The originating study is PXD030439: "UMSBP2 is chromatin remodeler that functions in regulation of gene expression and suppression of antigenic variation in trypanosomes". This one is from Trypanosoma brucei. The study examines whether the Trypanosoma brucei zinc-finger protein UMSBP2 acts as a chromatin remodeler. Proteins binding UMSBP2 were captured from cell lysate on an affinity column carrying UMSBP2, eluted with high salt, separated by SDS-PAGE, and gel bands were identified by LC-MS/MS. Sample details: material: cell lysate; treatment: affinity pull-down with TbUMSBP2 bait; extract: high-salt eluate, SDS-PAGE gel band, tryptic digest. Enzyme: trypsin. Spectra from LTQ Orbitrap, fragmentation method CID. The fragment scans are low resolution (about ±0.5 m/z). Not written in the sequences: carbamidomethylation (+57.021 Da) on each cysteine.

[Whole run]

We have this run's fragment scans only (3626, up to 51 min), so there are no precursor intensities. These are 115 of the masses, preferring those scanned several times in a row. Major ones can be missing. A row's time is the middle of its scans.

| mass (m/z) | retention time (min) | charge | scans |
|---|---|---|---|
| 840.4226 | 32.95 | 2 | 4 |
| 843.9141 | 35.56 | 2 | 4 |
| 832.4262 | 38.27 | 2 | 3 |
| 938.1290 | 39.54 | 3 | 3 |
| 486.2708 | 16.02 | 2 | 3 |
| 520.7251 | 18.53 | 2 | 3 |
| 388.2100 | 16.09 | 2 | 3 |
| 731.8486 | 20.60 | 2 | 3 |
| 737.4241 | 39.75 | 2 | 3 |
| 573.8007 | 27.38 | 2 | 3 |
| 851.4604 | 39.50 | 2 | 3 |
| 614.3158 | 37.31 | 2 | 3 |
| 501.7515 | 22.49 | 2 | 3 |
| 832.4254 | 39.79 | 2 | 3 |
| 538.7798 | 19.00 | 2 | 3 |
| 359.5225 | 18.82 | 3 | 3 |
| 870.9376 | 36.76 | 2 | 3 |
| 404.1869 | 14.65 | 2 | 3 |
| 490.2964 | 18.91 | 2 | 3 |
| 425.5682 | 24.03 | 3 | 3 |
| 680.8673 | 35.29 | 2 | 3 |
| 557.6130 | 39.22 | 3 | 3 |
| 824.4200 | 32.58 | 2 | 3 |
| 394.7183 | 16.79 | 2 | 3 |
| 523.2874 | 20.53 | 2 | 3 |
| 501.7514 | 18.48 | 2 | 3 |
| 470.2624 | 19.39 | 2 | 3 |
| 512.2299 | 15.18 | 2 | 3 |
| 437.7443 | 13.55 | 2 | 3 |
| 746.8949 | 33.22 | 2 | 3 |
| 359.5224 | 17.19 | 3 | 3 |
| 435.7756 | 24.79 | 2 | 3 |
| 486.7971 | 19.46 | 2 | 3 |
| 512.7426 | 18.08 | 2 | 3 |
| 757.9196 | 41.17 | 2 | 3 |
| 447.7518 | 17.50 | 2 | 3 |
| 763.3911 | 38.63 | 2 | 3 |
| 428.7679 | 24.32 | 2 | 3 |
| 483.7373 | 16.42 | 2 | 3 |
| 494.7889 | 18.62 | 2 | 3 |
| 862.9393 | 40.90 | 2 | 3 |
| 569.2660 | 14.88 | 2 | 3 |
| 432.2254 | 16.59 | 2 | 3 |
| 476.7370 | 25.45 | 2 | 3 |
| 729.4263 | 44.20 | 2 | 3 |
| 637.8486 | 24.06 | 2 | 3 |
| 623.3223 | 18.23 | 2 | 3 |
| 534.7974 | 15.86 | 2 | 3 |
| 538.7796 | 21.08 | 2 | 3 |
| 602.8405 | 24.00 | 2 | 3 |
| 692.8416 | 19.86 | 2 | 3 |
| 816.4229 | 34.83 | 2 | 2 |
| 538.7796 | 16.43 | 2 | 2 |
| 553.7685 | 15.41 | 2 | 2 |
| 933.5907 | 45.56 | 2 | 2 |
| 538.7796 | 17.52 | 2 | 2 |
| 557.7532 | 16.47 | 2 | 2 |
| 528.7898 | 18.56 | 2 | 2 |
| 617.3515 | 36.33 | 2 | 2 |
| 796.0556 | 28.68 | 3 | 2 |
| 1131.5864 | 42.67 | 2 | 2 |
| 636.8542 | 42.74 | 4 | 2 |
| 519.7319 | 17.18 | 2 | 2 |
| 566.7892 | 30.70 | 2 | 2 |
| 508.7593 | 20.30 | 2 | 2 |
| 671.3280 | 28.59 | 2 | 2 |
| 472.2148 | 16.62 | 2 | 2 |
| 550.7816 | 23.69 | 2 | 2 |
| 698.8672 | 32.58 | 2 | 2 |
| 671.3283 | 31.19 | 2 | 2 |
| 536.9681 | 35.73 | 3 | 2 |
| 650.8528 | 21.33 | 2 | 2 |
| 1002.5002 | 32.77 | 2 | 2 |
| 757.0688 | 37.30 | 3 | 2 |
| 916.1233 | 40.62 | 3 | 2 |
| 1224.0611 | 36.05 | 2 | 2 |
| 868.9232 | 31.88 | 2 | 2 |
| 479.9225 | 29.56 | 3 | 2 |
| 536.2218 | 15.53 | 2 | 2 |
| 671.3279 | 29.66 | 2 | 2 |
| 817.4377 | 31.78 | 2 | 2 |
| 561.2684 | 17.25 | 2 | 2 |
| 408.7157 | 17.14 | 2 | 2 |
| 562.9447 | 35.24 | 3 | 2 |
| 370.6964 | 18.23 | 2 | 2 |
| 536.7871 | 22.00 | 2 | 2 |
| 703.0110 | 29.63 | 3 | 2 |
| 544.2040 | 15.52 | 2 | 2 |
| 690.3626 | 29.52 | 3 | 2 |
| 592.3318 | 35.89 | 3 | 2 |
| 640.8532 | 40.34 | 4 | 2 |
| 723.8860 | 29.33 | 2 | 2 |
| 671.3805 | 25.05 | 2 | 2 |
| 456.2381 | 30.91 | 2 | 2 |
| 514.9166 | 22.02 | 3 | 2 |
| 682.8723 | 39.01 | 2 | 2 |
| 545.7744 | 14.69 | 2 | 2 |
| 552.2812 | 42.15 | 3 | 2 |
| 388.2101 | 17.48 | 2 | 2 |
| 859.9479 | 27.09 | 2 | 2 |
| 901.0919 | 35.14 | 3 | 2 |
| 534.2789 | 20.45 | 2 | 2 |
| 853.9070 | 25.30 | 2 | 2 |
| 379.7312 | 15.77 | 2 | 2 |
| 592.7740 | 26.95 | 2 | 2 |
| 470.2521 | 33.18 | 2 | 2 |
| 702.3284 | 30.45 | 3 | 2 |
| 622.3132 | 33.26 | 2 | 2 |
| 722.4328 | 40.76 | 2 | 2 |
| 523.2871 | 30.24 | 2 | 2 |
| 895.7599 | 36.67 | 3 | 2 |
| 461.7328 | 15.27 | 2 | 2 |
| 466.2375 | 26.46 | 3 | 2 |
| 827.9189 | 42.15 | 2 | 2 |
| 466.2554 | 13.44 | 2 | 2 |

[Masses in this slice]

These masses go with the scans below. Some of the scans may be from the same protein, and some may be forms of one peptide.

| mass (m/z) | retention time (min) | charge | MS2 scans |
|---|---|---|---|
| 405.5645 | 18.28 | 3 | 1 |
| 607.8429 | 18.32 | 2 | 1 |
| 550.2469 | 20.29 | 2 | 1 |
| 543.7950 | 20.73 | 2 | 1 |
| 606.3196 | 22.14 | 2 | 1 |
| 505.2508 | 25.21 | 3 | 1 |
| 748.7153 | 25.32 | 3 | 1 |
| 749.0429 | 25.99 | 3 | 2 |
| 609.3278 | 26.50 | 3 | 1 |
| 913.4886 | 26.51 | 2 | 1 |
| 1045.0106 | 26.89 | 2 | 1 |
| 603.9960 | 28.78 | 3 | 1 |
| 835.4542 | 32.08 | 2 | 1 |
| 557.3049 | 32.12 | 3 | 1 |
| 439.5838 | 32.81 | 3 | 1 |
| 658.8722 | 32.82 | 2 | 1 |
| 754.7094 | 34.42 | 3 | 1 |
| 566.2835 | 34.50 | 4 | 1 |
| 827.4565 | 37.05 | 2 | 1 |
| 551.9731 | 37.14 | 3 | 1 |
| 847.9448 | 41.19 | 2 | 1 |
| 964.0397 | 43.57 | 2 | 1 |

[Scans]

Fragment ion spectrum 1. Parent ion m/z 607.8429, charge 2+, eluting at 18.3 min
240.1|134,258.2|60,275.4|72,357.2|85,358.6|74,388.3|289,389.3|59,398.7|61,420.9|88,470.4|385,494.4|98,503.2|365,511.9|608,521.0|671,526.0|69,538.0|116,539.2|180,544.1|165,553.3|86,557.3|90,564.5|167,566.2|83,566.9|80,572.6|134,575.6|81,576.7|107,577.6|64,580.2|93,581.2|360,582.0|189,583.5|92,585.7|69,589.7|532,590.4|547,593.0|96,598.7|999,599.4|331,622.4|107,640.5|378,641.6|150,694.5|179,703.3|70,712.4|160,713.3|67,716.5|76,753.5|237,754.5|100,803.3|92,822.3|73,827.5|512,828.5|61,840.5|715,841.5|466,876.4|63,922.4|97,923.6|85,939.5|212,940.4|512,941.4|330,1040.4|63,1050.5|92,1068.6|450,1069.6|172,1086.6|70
Top candidate: SSTVSIHDIKK
Confidence: near certain
Lower-ranked matches: none
Protein: RuvB-like helicase (Tb04.29M18.640, Q583J3)
Labelled peaks:
275.4  y(2)+
357.2  b(4)-H2O+
388.3  y(3)+
389.3  y(3)+ M+1
420.9  y(7)++
470.4  y(8)++
503.2  y(4)+
521.0  y(9)++
557.3  b(6)-H2O+
564.5  y(10)++
598.7  parent-H2O++
622.4  y(5)-H2O+
640.5  y(5)+
641.6  y(5)+ M+1
694.5  b(7)-H2O+
712.4  b(7)+
713.3  b(7)+ M+1
753.5  y(6)+
754.5  y(6)+ M+1
827.5  b(8)+
828.5  b(8)+ M+1
840.5  y(7)+
841.5  y(7)+ M+1
922.4  b(9)-H2O+ or y(8)-NH3+
939.5  y(8)+
940.4  b(9)+
941.4  b(9)+ M+1
1050.5  b(10)-H2O+
1068.6  b(10)+
1069.6  b(10)+ M+1

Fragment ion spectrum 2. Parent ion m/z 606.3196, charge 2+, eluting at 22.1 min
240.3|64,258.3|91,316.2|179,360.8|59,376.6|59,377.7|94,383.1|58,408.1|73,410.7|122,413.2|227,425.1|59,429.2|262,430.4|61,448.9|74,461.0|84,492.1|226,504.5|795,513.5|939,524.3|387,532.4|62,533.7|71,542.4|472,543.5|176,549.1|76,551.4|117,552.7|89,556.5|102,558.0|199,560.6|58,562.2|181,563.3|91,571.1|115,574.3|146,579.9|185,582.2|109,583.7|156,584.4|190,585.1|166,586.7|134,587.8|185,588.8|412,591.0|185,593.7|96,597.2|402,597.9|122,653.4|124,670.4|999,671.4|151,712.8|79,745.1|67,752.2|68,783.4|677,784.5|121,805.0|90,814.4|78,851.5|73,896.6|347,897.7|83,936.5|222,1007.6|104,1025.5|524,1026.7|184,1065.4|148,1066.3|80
Top candidate: SVELLQEHEK
Confidence: near certain
Lower-ranked matches: none
Protein: RuvB-like helicase (Tb04.29M18.640, Q583J3)
Labelled peaks:
316.2  b(3)+
413.2  y(3)+
429.2  b(4)+
430.4  b(4)+ M+1
448.9  y(7)++
504.5  y(8)-H2O++
513.5  y(8)++
524.3  b(5)-H2O+ or y(4)-H2O+
542.4  b(5)+ or y(4)+
597.2  parent-H2O++
670.4  y(5)+ or b(6)+
783.4  y(6)+
784.5  y(6)+ M+1
896.6  y(7)+
897.7  y(7)+ M+1
936.5  b(8)+
1025.5  y(8)+
1026.7  y(8)+ M+1
1065.4  b(9)+
1066.3  b(9)+ M+1

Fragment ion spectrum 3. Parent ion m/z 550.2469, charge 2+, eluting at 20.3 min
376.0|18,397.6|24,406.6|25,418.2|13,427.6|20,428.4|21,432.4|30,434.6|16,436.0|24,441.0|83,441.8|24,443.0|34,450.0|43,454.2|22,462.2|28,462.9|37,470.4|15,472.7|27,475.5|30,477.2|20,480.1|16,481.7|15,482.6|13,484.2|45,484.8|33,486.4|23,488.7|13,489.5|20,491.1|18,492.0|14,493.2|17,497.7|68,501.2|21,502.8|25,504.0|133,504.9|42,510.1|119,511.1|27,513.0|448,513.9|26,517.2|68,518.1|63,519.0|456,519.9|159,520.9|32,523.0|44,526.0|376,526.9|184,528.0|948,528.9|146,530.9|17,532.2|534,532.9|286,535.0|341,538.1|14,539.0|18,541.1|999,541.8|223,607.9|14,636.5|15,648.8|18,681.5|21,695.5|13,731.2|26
Top candidate: no peptide assigned

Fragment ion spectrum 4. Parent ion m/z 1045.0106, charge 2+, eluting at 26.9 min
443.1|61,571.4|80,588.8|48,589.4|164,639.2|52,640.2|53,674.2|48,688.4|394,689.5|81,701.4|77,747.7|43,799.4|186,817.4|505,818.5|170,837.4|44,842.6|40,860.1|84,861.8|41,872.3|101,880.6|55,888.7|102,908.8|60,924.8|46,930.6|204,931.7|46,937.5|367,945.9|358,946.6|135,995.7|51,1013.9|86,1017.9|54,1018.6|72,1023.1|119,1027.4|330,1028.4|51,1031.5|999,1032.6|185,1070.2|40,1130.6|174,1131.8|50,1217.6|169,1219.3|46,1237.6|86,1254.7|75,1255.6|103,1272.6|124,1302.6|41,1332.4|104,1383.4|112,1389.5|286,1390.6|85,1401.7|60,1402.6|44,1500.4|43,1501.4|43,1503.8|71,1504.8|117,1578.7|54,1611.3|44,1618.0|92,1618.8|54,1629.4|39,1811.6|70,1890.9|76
Top candidate: VVNGTNN[Deamidated]GDSVTLEVEQAGGK
Confidence: toss-up
Lower-ranked matches: VVN[Deamidated]GTNNGDSVTLEVEQAGGK [long shot]; VVNGTN[Deamidated]NGDSVTLEVEQAGGK [long shot]
Protein: Dihydrolipoyl dehydrogenase (Tb11.01.8470, Q381B3)
Labelled peaks, assuming the first:
571.4  y(6)-H2O+
589.4  y(6)+
688.4  y(7)+
689.5  y(7)+ M+1
799.4  y(8)-H2O+
817.4  y(8)+
818.5  y(8)+ M+1
872.3  b(9)+
930.6  y(9)+
931.7  y(9)+ M+1
945.9  y(19)++
995.7  y(20)++
1031.5  y(10)+
1032.6  y(10)+ M+1
1130.6  y(11)+
1131.8  y(11)+ M+1
1217.6  y(12)+
1254.7  b(13)-H2O+
1255.6  b(13)-NH3+
1272.6  b(13)+
1332.4  y(13)+
1389.5  y(14)+
1390.6  y(14)+ M+1
1401.7  b(14)+
1402.6  b(14)+ M+1
1504.8  y(15)+
1890.9  y(19)+

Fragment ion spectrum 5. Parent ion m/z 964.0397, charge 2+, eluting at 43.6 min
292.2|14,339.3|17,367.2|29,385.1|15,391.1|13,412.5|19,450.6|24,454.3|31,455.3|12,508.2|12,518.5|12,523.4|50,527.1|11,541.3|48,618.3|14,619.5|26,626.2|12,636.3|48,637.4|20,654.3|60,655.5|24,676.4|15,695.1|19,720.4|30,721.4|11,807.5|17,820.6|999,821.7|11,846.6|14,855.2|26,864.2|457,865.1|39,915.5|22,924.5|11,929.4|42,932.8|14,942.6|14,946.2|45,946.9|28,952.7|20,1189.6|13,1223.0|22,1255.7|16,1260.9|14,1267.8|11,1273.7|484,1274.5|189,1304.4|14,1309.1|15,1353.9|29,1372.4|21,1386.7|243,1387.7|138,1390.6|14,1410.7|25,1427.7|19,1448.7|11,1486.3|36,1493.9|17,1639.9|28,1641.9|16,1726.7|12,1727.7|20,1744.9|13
Top candidate: TVSPGVLPTELLTTLEEK
Confidence: near certain
Lower-ranked matches: none
Protein: P21-C-terminal region-binding protein (Tb11.01.0790, Q384C3)
Labelled peaks:
367.2  b(4)-H2O+
523.4  b(6)-H2O+
541.3  b(6)+
619.5  y(5)+
636.3  b(7)-H2O+
637.4  b(7)-H2O+ M+1
654.3  b(7)+
655.5  b(7)+ M+1
720.4  y(6)+
721.4  y(6)+ M+1
820.6  y(15)++
864.2  y(16)++
929.4  y(8)-NH3+
1273.7  y(11)+
1274.5  y(11)+ M+1
1386.7  y(12)+
1387.7  y(12)+ M+1
1639.9  y(15)+

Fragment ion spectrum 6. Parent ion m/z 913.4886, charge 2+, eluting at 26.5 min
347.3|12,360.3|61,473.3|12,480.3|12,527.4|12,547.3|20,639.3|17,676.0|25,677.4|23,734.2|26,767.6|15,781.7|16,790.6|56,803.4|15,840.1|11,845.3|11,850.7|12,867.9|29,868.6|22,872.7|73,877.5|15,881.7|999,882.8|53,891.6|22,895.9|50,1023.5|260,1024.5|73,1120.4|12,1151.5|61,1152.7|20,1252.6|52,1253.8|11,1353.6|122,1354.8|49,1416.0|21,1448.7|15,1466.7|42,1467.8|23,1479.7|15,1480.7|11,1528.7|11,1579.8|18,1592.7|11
Top candidate: M[Oxidation]VIITTKPYSEAELSK
Confidence: near certain
Lower-ranked matches: none
Protein: RuvB-like helicase (Tb04.29M18.640, Q583J3)
Labelled peaks:
360.3  b(3)+
547.3  y(5)+
676.0  b(12)++
677.4  y(12)++
790.6  y(14)++
803.4  b(7)+
1023.5  y(9)+
1024.5  y(9)+ M+1
1151.5  y(10)+
1252.6  y(11)+
1253.8  y(11)+ M+1
1353.6  y(12)+
1354.8  y(12)+ M+1
1448.7  y(13)-H2O+
1466.7  y(13)+
1467.8  y(13)+ M+1
1479.7  b(13)+
1480.7  b(13)+ M+1

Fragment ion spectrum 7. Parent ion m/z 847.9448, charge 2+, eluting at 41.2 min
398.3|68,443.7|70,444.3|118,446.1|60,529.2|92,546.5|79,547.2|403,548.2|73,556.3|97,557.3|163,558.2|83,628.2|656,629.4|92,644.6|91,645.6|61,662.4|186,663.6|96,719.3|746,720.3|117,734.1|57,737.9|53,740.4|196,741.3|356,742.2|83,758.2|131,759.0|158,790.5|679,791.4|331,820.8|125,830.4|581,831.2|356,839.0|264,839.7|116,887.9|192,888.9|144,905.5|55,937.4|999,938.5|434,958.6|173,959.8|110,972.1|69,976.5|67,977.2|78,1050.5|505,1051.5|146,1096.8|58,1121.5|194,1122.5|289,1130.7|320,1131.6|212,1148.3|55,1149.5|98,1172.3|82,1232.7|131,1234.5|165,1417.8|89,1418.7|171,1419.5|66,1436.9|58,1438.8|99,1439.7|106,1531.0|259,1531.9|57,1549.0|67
Top candidate: QQGFLALFAGDTGEIK
Confidence: near certain
Lower-ranked matches: none
Protein: RuvB-like helicase (Tb04.29M18.640, Q583J3)
Labelled peaks:
444.3  b(4)-NH3+
446.1  y(4)+
529.2  y(5)-H2O+
547.2  y(5)+
548.2  y(5)+ M+1
556.3  b(5)-H2O+
557.3  b(5)-NH3+
628.2  b(6)-NH3+
662.4  y(6)+
719.3  y(7)+
720.3  y(7)+ M+1
740.4  b(7)-H2O+
741.3  b(7)-NH3+
742.2  b(7)-NH3+ M+1
758.2  b(7)+
790.5  y(8)+
791.4  y(8)+ M+1
839.0  parent-H2O++
905.5  b(8)+
937.4  y(9)+
938.5  y(9)+ M+1
958.6  b(9)-H2O+
959.8  b(9)-H2O+ M+1
976.5  b(9)+
1050.5  y(10)+
1051.5  y(10)+ M+1
1121.5  y(11)+
1130.7  b(11)-H2O+
1148.3  b(11)+
1232.7  b(12)-NH3+
1234.5  y(12)+
1418.7  b(14)-NH3+
1438.8  y(14)+
1439.7  y(14)+ M+1

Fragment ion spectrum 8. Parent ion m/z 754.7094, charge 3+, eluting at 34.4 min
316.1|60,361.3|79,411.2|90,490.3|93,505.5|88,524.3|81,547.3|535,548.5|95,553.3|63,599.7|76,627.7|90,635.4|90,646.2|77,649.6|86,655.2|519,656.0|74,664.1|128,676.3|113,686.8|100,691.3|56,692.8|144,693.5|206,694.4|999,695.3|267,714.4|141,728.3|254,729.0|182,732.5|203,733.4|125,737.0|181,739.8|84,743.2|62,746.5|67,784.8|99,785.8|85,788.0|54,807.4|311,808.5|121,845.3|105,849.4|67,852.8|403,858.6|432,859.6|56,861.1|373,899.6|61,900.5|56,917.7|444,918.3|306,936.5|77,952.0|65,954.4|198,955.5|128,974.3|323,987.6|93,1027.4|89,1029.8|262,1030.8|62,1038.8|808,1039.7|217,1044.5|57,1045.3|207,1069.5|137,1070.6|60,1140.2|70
Against scan 2, the neutral mass is about 1050.48 Da heavier. Recurring here: that scan's b(3)+. Moved by the same mass, divided by the ion's charge: that scan's y(7)++ to 974.3 (y(16)++ here), y(8)++ to 1038.8 (y(17)++ here).
Top candidate: SVELLQEHEKDFLFGEADR
Confidence: near certain
Lower-ranked matches: none
Protein: RuvB-like helicase (Tb04.29M18.640, Q583J3)
Labelled peaks:
316.1  b(3)+
361.3  y(3)+
411.2  b(4)-H2O+
490.3  y(4)+
524.3  b(5)-H2O+ or b(9)-H2O++
547.3  y(5)+
655.2  b(11)++
664.1  y(11)++
676.3  y(6)-H2O+
692.8  y(17)+++
694.4  y(6)+
695.3  y(6)+ M+1
728.3  b(12)++
732.5  y(12)++
784.8  b(13)++
788.0  y(13)-H2O++
807.4  y(7)+
808.5  y(7)+ M+1
849.4  b(14)-H2O++
858.6  b(14)++
861.1  y(14)++
917.7  y(15)++
954.4  y(8)+
955.5  y(8)+ M+1
974.3  y(16)++
1038.8  y(17)++
1044.5  b(18)++
1069.5  y(9)+
1070.6  y(9)+ M+1

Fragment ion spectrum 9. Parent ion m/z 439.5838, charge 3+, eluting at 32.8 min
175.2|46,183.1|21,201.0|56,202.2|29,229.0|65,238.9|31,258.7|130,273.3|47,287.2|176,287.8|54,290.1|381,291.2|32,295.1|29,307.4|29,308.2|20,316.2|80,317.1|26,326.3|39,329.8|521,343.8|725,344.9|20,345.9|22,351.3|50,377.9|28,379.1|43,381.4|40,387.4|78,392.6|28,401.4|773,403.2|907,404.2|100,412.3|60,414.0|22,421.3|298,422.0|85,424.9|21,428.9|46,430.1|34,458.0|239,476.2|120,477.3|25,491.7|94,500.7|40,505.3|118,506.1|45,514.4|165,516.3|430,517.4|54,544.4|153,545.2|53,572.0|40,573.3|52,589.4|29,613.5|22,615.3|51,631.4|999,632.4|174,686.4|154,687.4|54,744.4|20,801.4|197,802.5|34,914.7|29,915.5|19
Top candidate: APHGIPIDLLDR
Confidence: near certain
Lower-ranked matches: none
Protein: RuvB-like helicase (Tb04.29M18.640, Q583J3)
Labelled peaks:
175.2  y(1)+
258.7  y(4)++
287.2  b(6)++
290.1  y(2)+
316.2  y(5)++
343.8  b(7)++
401.4  b(8)++
403.2  y(3)+
404.2  y(3)+ M+1
421.3  y(7)++
458.0  b(9)++
476.2  b(5)+
477.3  b(5)+ M+1
505.3  b(10)-H2O++
514.4  b(10)++
516.3  y(4)+
517.4  y(4)+ M+1
573.3  b(6)+
631.4  y(5)+
632.4  y(5)+ M+1
686.4  b(7)+
687.4  b(7)+ M+1
744.4  y(6)+
801.4  b(8)+
802.5  b(8)+ M+1

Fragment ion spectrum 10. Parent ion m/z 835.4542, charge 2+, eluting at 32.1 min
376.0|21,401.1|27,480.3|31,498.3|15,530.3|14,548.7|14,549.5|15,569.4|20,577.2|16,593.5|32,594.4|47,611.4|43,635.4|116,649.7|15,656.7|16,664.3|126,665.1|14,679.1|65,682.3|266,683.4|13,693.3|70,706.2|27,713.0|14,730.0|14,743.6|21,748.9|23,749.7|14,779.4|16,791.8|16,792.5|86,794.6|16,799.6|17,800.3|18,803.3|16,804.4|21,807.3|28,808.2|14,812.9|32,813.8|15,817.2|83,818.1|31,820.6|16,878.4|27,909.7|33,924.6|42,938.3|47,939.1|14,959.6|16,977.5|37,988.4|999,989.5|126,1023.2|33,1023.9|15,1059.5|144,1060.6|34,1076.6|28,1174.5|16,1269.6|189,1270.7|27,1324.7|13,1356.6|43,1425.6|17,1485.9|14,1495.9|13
Top candidate: ALESPLAPVVVM[Oxidation]ASNR
Confidence: near certain
Lower-ranked matches: none
Protein: RuvB-like helicase (Tb04.29M18.640, Q583J3)
Labelled peaks:
376.0  y(3)+
401.1  b(4)+
480.3  b(5)-H2O+
611.4  b(6)+
635.4  y(12)++
664.3  b(7)-H2O+
679.1  y(13)++
682.3  b(7)+
683.4  b(7)+ M+1
693.3  y(6)+
743.6  y(14)++
792.5  y(7)+
878.4  b(9)+
977.5  b(10)+
988.4  y(9)+
989.5  y(9)+ M+1
1059.5  y(10)+
1060.6  y(10)+ M+1
1076.6  b(11)+
1269.6  y(12)+
1270.7  y(12)+ M+1
1356.6  y(13)+

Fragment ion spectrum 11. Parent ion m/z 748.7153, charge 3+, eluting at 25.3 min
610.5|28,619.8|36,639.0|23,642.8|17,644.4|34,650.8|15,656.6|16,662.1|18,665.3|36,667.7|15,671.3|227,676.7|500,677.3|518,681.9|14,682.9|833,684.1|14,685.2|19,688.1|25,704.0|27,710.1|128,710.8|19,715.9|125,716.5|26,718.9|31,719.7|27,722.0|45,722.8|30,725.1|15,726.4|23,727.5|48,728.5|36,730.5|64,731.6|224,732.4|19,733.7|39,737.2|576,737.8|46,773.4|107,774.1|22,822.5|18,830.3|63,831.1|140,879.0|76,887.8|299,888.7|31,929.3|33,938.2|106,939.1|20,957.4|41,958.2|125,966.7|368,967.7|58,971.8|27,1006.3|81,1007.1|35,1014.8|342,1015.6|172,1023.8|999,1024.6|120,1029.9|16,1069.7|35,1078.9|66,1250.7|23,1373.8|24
Top candidate: VVNGTNNGDSVTLEVEQAGGKR
Confidence: very likely
Lower-ranked matches: none
Protein: Dihydrolipoyl dehydrogenase (Tb11.01.8470, Q381B3)
Labelled peaks:
671.3  a(7)+
682.9  y(20)+++
710.1  y(21)-H2O+++ or y(21)-NH3+++
715.9  y(21)+++
727.5  y(7)-H2O+
773.4  y(15)++
887.8  y(17)++
938.2  y(18)++
966.7  y(19)++
1023.8  y(20)++
1373.8  y(13)+

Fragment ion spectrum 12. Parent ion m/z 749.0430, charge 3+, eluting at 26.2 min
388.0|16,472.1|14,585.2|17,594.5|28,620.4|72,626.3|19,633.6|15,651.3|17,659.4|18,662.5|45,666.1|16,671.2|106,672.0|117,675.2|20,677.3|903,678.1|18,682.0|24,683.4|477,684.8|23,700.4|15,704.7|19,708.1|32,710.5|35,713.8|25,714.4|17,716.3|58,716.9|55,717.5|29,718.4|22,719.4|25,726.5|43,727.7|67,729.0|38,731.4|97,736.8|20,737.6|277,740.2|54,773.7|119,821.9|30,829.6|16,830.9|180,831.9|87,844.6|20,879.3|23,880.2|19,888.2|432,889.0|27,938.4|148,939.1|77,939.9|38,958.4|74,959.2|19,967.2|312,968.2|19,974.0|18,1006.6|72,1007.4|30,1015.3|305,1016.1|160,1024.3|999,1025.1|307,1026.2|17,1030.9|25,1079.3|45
Compared with scan 11, this peptide measures about 0.98 Da heavier. Shared peaks include scan 11's y(15)++, y(17)++, y(18)++ and y(19)++.
Top candidate: VVNGTNN[Deamidated]GDSVTLEVEQAGGKR
Confidence: likely
Lower-ranked matches: none
Protein: Dihydrolipoyl dehydrogenase (Tb11.01.8470, Q381B3), if the peptide is right
Labelled peaks:
594.5  y(11)++
683.4  y(20)+++ or b(7)-NH3+
773.7  y(15)++
830.9  y(16)++
888.2  y(17)++
938.4  y(18)++
967.2  y(19)++
1024.3  y(20)++

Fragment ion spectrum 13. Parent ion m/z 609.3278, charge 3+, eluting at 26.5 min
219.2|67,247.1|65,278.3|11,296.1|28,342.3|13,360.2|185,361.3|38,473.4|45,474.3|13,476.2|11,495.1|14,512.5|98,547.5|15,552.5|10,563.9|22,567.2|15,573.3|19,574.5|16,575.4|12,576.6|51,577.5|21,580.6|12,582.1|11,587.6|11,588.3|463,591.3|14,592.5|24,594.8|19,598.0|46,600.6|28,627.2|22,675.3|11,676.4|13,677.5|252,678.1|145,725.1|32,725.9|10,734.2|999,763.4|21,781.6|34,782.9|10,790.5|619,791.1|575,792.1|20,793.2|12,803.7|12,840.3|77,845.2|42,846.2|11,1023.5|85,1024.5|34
Same neutral mass as scan 6, at another charge and at about the same time. Recurring here: scan 6's b(3)+, y(9)+, y(12)++ and y(14)++.
Top candidate: M[Oxidation]VIITTKPYSEAELSK
Confidence: near certain
Lower-ranked matches: none
Protein: RuvB-like helicase (Tb04.29M18.640, Q583J3)
Labelled peaks:
219.2  a(2)+
247.1  b(2)+
360.2  b(3)+
361.3  b(3)+ M+1
473.4  b(4)+
474.3  b(4)+ M+1
512.5  y(9)++
627.2  y(11)++
677.5  y(12)++
725.1  y(13)-H2O++
734.2  y(13)++
763.4  y(7)+
781.6  y(14)-H2O++
790.5  y(14)++
1023.5  y(9)+
1024.5  y(9)+ M+1

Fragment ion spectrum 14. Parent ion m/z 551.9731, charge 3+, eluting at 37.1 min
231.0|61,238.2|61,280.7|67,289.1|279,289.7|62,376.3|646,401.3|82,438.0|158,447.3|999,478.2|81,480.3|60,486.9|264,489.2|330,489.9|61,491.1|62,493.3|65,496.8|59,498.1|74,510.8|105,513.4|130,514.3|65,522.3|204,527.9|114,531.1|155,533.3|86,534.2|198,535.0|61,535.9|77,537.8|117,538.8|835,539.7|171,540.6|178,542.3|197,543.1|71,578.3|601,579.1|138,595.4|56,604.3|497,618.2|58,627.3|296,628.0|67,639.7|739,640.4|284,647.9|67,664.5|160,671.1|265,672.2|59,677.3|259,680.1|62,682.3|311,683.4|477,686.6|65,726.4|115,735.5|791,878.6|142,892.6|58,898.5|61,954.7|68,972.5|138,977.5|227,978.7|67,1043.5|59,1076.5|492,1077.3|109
Compared with scan 10, the neutral mass is about 16.00 Da lighter. Shared peaks include scan 10's b(4)+, b(7)+, b(9)+, b(10)+, b(11)+ and y(3)+. Moved by the same mass, divided by the ion's charge: that scan's y(6)+ to 677.3, y(9)+ to 972.5, y(10)+ to 1043.5, y(12)++ to 627.3, y(13)++ to 671.1.
Top candidate: ALESPLAPVVVMASNR
Confidence: near certain
Lower-ranked matches: none
Protein: RuvB-like helicase (Tb04.29M18.640, Q583J3)
Labelled peaks:
289.1  y(2)+
289.7  y(5)++
376.3  y(3)+
401.3  b(4)+
447.3  y(4)+
486.9  y(9)++
489.2  b(10)++
498.1  b(5)+
513.4  y(10)-H2O++
522.3  y(10)++
538.8  b(11)++
578.3  y(5)+
595.4  b(12)-H2O++
604.3  b(12)++
627.3  y(12)++
639.7  b(13)++
664.5  b(7)-H2O+
671.1  y(13)++
677.3  y(6)+
682.3  b(7)+
683.4  b(14)++
726.4  y(14)-H2O++
735.5  y(14)++
878.6  b(9)+
972.5  y(9)+
977.5  b(10)+
978.7  b(10)+ M+1
1043.5  y(10)+
1076.5  b(11)+
1077.3  b(11)+ M+1

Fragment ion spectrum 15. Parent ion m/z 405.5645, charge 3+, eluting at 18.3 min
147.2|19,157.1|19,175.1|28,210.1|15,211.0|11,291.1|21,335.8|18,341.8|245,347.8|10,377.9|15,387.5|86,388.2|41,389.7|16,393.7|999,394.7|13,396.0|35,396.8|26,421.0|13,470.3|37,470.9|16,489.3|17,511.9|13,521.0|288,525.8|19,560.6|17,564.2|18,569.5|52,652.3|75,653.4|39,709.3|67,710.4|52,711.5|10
The same neutral mass as scan 1, in a different charge state and at about the same time. Shared peaks include scan 1's y(3)+, y(8)++ and y(9)++.
Top candidate: SSTVSIHDIKK
Confidence: near certain
Lower-ranked matches: none
Protein: RuvB-like helicase (Tb04.29M18.640, Q583J3)
Labelled peaks:
175.1  b(2)+
341.8  y(9)-H2O+++
388.2  y(3)+
470.3  y(8)++
521.0  y(9)++

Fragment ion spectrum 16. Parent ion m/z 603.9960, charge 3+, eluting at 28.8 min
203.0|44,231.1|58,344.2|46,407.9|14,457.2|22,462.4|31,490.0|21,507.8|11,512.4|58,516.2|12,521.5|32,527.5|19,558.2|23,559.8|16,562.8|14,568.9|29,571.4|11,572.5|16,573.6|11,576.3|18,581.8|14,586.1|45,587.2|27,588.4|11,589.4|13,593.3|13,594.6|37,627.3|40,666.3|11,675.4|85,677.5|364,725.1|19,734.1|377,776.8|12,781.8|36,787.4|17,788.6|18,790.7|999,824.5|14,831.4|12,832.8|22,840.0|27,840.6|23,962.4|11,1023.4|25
Against scan 13, the neutral mass is about 16.00 Da lighter. The peaks in common include scan 13's y(9)+, y(9)++, y(12)++, y(13)++ and y(14)++. Moved by the same mass: scan 13's b(2)+ to 231.1, b(3)+ to 344.2, b(4)+ to 457.2.
Top candidate: MVIITTKPYSEAELSK
Confidence: near certain
Lower-ranked matches: none
Protein: RuvB-like helicase (Tb04.29M18.640, Q583J3)
Labelled peaks:
203.0  a(2)+
231.1  b(2)+
344.2  b(3)+
457.2  b(4)+
512.4  y(9)++
558.2  b(5)+
677.5  y(12)++
734.1  y(13)++
790.7  y(14)++
840.0  y(15)++
1023.4  y(9)+

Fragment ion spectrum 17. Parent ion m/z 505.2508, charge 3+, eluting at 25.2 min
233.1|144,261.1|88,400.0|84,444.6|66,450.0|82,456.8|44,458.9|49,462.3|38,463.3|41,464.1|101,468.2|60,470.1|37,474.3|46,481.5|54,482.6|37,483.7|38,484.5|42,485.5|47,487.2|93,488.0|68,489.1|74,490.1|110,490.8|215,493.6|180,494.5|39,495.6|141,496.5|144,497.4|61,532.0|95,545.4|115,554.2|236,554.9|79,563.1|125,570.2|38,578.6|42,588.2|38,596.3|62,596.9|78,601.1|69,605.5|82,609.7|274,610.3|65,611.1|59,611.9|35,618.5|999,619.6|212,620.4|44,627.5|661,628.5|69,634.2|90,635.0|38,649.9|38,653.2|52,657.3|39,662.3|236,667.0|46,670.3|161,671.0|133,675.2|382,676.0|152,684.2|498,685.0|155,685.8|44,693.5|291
Top candidate: no peptide assigned

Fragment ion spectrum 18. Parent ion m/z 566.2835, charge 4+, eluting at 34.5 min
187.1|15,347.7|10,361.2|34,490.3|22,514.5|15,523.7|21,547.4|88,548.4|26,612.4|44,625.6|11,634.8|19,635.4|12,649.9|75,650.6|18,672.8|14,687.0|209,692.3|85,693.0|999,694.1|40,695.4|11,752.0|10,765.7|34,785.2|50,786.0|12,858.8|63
Same neutral mass as scan 8, in a different charge state and at about the same time. Recurring here: scan 8's b(13)++, b(14)++, y(3)+, y(4)+, y(5)+ and y(17)+++.
Top candidate: SVELLQEHEKDFLFGEADR
Confidence: very likely
Lower-ranked matches: none
Protein: RuvB-like helicase (Tb04.29M18.640, Q583J3)
Labelled peaks:
187.1  b(2)+
361.2  y(3)+
490.3  y(4)+
523.7  b(13)+++
547.4  y(5)+
548.4  y(5)+ M+1
649.9  y(16)+++
687.0  y(17)-H2O+++ or y(17)-NH3+++
693.0  y(17)+++
785.2  b(13)++
858.8  b(14)++

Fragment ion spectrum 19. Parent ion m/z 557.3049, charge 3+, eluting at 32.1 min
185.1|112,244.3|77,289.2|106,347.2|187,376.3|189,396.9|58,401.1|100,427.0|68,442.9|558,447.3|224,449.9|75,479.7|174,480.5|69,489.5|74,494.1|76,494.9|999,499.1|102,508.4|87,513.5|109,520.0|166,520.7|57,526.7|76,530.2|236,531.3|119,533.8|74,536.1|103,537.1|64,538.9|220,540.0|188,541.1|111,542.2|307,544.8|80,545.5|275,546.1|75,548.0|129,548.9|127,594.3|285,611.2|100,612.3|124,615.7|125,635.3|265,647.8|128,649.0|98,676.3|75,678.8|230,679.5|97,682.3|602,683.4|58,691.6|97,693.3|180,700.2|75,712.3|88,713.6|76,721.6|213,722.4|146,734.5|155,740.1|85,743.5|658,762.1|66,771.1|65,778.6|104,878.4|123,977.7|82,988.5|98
Same neutral mass as scan 10, in a different charge state and at about the same time. Recurring here: scan 10's b(4)+, b(10)+, y(3)+, y(6)+, y(9)+, y(12)++, y(13)++ and y(14)++.
Top candidate: ALESPLAPVVVM[Oxidation]ASNR
Confidence: near certain
Lower-ranked matches: none
Protein: RuvB-like helicase (Tb04.29M18.640, Q583J3)
Labelled peaks:
185.1  b(2)+
289.2  y(2)+
376.3  y(3)+
396.9  y(7)++
401.1  b(4)+
447.3  y(4)+
489.5  b(10)++
494.9  y(9)++
538.9  b(11)++
594.3  y(5)+
612.3  b(12)++
635.3  y(12)++
676.3  y(6)-NH3+
678.8  y(13)++
682.3  b(7)+ or b(14)-H2O++
691.6  b(14)++
693.3  y(6)+
743.5  y(14)++
977.7  b(10)+
988.5  y(9)+

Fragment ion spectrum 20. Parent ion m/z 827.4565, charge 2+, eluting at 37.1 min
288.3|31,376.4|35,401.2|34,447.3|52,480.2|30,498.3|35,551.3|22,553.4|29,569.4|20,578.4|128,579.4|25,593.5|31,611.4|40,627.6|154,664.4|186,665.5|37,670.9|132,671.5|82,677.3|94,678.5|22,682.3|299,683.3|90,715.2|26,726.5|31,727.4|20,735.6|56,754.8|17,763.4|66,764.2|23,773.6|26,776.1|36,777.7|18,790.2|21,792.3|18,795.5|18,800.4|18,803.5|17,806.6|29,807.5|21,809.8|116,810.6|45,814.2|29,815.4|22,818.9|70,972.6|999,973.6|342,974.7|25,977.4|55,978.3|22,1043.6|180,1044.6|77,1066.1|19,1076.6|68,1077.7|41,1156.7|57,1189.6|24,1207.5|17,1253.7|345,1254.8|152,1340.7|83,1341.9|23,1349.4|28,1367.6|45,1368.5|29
The same neutral mass as scan 14, in a different charge state and at about the same time. Shared peaks include that scan's b(11)+, y(4)+, y(5)+, y(6)+, y(9)+, y(10)+, y(12)++ and y(13)++.
Top candidate: ALESPLAPVVVMASNR
Confidence: near certain
Lower-ranked matches: none
Protein: RuvB-like helicase (Tb04.29M18.640, Q583J3)
Labelled peaks:
401.2  b(4)+
447.3  y(4)+
480.2  b(5)-H2O+
498.3  b(5)+
578.4  y(5)+
579.4  y(5)+ M+1
593.5  b(6)-H2O+
611.4  b(6)+
627.6  y(12)++
664.4  b(7)-H2O+
665.5  b(7)-H2O+ M+1
670.9  y(13)++
677.3  y(6)+
678.5  y(6)+ M+1
682.3  b(7)+
683.3  b(7)+ M+1
972.6  y(9)+
973.6  y(9)+ M+1
1043.6  y(10)+
1044.6  y(10)+ M+1
1076.6  b(11)+
1077.7  b(11)+ M+1
1156.7  y(11)+
1189.6  b(12)-H2O+
1253.7  y(12)+
1254.8  y(12)+ M+1
1340.7  y(13)+
1341.9  y(13)+ M+1

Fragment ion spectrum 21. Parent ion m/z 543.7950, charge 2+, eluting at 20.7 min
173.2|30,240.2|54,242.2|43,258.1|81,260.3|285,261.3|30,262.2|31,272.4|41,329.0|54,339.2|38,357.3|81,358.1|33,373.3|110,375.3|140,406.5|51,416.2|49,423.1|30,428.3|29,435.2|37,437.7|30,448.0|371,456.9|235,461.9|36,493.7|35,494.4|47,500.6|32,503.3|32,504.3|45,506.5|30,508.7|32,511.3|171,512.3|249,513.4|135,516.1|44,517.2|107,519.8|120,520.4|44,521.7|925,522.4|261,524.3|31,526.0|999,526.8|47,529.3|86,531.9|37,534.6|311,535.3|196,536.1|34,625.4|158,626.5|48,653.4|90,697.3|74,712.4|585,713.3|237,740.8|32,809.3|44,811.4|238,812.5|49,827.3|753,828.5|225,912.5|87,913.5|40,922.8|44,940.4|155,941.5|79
Relative to scan 1, the neutral mass is about 128.10 Da lighter. Shared peaks include scan 1's b(8)+ and b(9)+. Shifted by that mass: scan 1's y(3)+ to 260.3 (y(2)+ here), y(5)+ to 512.3 (y(4)+ here), y(6)+ to 625.4 (y(5)+ here), y(7)+ to 712.4 (y(6)+ here), y(8)+ to 811.4 (y(7)+ here).
Top candidate: SSTVSIHDIK
Confidence: near certain
Lower-ranked matches: none
Protein: RuvB-like helicase (Tb04.29M18.640, Q583J3)
Labelled peaks:
242.2  y(2)-H2O+
258.1  b(3)-H2O+
260.3  y(2)+
375.3  y(3)+ or b(4)+
448.0  y(8)-H2O++
456.9  y(8)++
494.4  y(4)-H2O+
512.3  y(4)+
534.6  parent-H2O++
625.4  y(5)+
626.5  y(5)+ M+1
712.4  y(6)+
713.3  y(6)+ M+1
809.3  b(8)-H2O+
811.4  y(7)+
812.5  y(7)+ M+1
827.3  b(8)+
828.5  b(8)+ M+1
912.5  y(8)+
913.5  y(8)+ M+1
940.4  b(9)+
941.5  b(9)+ M+1

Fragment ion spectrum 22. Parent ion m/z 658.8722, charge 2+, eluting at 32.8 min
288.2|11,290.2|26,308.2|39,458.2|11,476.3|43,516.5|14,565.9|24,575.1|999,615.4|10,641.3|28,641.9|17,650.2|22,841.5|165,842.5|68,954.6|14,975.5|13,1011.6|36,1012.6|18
Top candidate: APHGIPIDLLDR
Confidence: near certain
Lower-ranked matches: none
Protein: RuvB-like helicase (Tb04.29M18.640, Q583J3)
Labelled peaks:
288.2  b(3)-H2O+
290.2  y(2)+
476.3  b(5)+
565.9  y(10)-H2O++
575.1  y(10)++
841.5  y(7)+
842.5  y(7)+ M+1
1011.6  y(9)+
1012.6  y(9)+ M+1

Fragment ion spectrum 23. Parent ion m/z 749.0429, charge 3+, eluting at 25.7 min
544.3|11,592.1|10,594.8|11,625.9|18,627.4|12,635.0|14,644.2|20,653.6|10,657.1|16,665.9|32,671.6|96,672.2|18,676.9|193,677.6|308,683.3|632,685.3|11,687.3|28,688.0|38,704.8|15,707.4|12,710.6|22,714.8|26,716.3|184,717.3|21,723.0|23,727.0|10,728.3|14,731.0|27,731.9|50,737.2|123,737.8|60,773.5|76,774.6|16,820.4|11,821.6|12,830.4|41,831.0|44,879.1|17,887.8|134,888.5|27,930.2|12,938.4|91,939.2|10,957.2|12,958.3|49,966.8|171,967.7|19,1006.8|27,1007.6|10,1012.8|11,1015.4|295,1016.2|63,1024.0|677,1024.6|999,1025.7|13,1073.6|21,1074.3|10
Top candidate: VVNGTNN[Deamidated]GDSVTLEVEQAGGKR
Confidence: long shot
Lower-ranked matches: VVNGTNNGDSVTLEVEQ[Deamidated]AGGKR [long shot]; VVNGTN[Deamidated]NGDSVTLEVEQAGGKR [long shot]
Protein: Dihydrolipoyl dehydrogenase (Tb11.01.8470, Q381B3), if the peptide is right
Labelled peaks, assuming the first:
683.3  y(20)+++ or b(7)-NH3+
687.3  y(13)++
716.3  y(21)+++
773.5  y(15)++
831.0  y(16)++
887.8  y(17)++
938.4  y(18)++
966.8  y(19)++
1015.4  y(20)-H2O++ or y(20)-NH3++
1024.0  y(20)++
1073.6  y(21)++

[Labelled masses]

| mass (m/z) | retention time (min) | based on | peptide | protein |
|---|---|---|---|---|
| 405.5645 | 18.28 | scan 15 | SSTVSIHDIKK | Tb04.29M18.640 |
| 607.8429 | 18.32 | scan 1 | SSTVSIHDIKK | Tb04.29M18.640 |
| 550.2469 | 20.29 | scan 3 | unlabelled | - |
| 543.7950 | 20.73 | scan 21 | SSTVSIHDIK | Tb04.29M18.640 |
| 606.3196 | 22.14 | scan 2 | SVELLQEHEK | Tb04.29M18.640 |
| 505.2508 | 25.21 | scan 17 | unlabelled | - |
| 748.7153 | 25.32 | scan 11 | VVNGTNNGDSVTLEVEQAGGKR | Dihydrolipoyl dehydrogenase (Q381B3) |
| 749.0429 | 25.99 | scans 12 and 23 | VVNGTNN[Deamidated]GDSVTLEVEQAGGKR (uncertain) | Dihydrolipoyl dehydrogenase (Q381B3), if the peptide is right |
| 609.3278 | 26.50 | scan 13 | M[Oxidation]VIITTKPYSEAELSK | Tb04.29M18.640 |
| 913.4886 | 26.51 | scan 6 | M[Oxidation]VIITTKPYSEAELSK | Tb04.29M18.640 |
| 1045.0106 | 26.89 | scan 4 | VVNGTNN[Deamidated]GDSVTLEVEQAGGK (site uncertain) | Dihydrolipoyl dehydrogenase (Q381B3) |
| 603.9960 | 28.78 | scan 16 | MVIITTKPYSEAELSK | Tb04.29M18.640 |
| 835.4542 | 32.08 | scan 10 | ALESPLAPVVVM[Oxidation]ASNR | Tb04.29M18.640 |
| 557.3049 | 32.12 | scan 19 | ALESPLAPVVVM[Oxidation]ASNR | Tb04.29M18.640 |
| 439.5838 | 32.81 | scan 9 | APHGIPIDLLDR | Tb04.29M18.640 |
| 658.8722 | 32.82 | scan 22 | APHGIPIDLLDR | Tb04.29M18.640 |
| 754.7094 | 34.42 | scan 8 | SVELLQEHEKDFLFGEADR | Tb04.29M18.640 |
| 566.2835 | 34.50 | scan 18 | SVELLQEHEKDFLFGEADR | Tb04.29M18.640 |
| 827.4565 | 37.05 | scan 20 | ALESPLAPVVVMASNR | Tb04.29M18.640 |
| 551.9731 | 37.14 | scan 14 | ALESPLAPVVVMASNR | Tb04.29M18.640 |
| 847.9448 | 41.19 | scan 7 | QQGFLALFAGDTGEIK | Tb04.29M18.640 |
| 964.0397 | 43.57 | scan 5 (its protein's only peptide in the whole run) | TVSPGVLPTELLTTLEEK | P21-C-terminal region-binding protein (Q384C3) (rests on one peptide) |

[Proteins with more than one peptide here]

- Scans 1, 2, 6, 7, 8, 9, 10, 13, 14, 15, 16, 18, 19, 20, 21 and 22: 8 peptides of RuvB-like helicase (Tb04.29M18.640, Q583J3). These scans cover residues 255-270, 316-331, 343-370, 419-429 and 440-458 of its 474 residues.
- Scans 4 and 11: 2 peptides of Dihydrolipoyl dehydrogenase (Tb11.01.8470, Q381B3). These scans cover residues 248-269 of its 477 residues. Scans 12 and 23 may belong here too.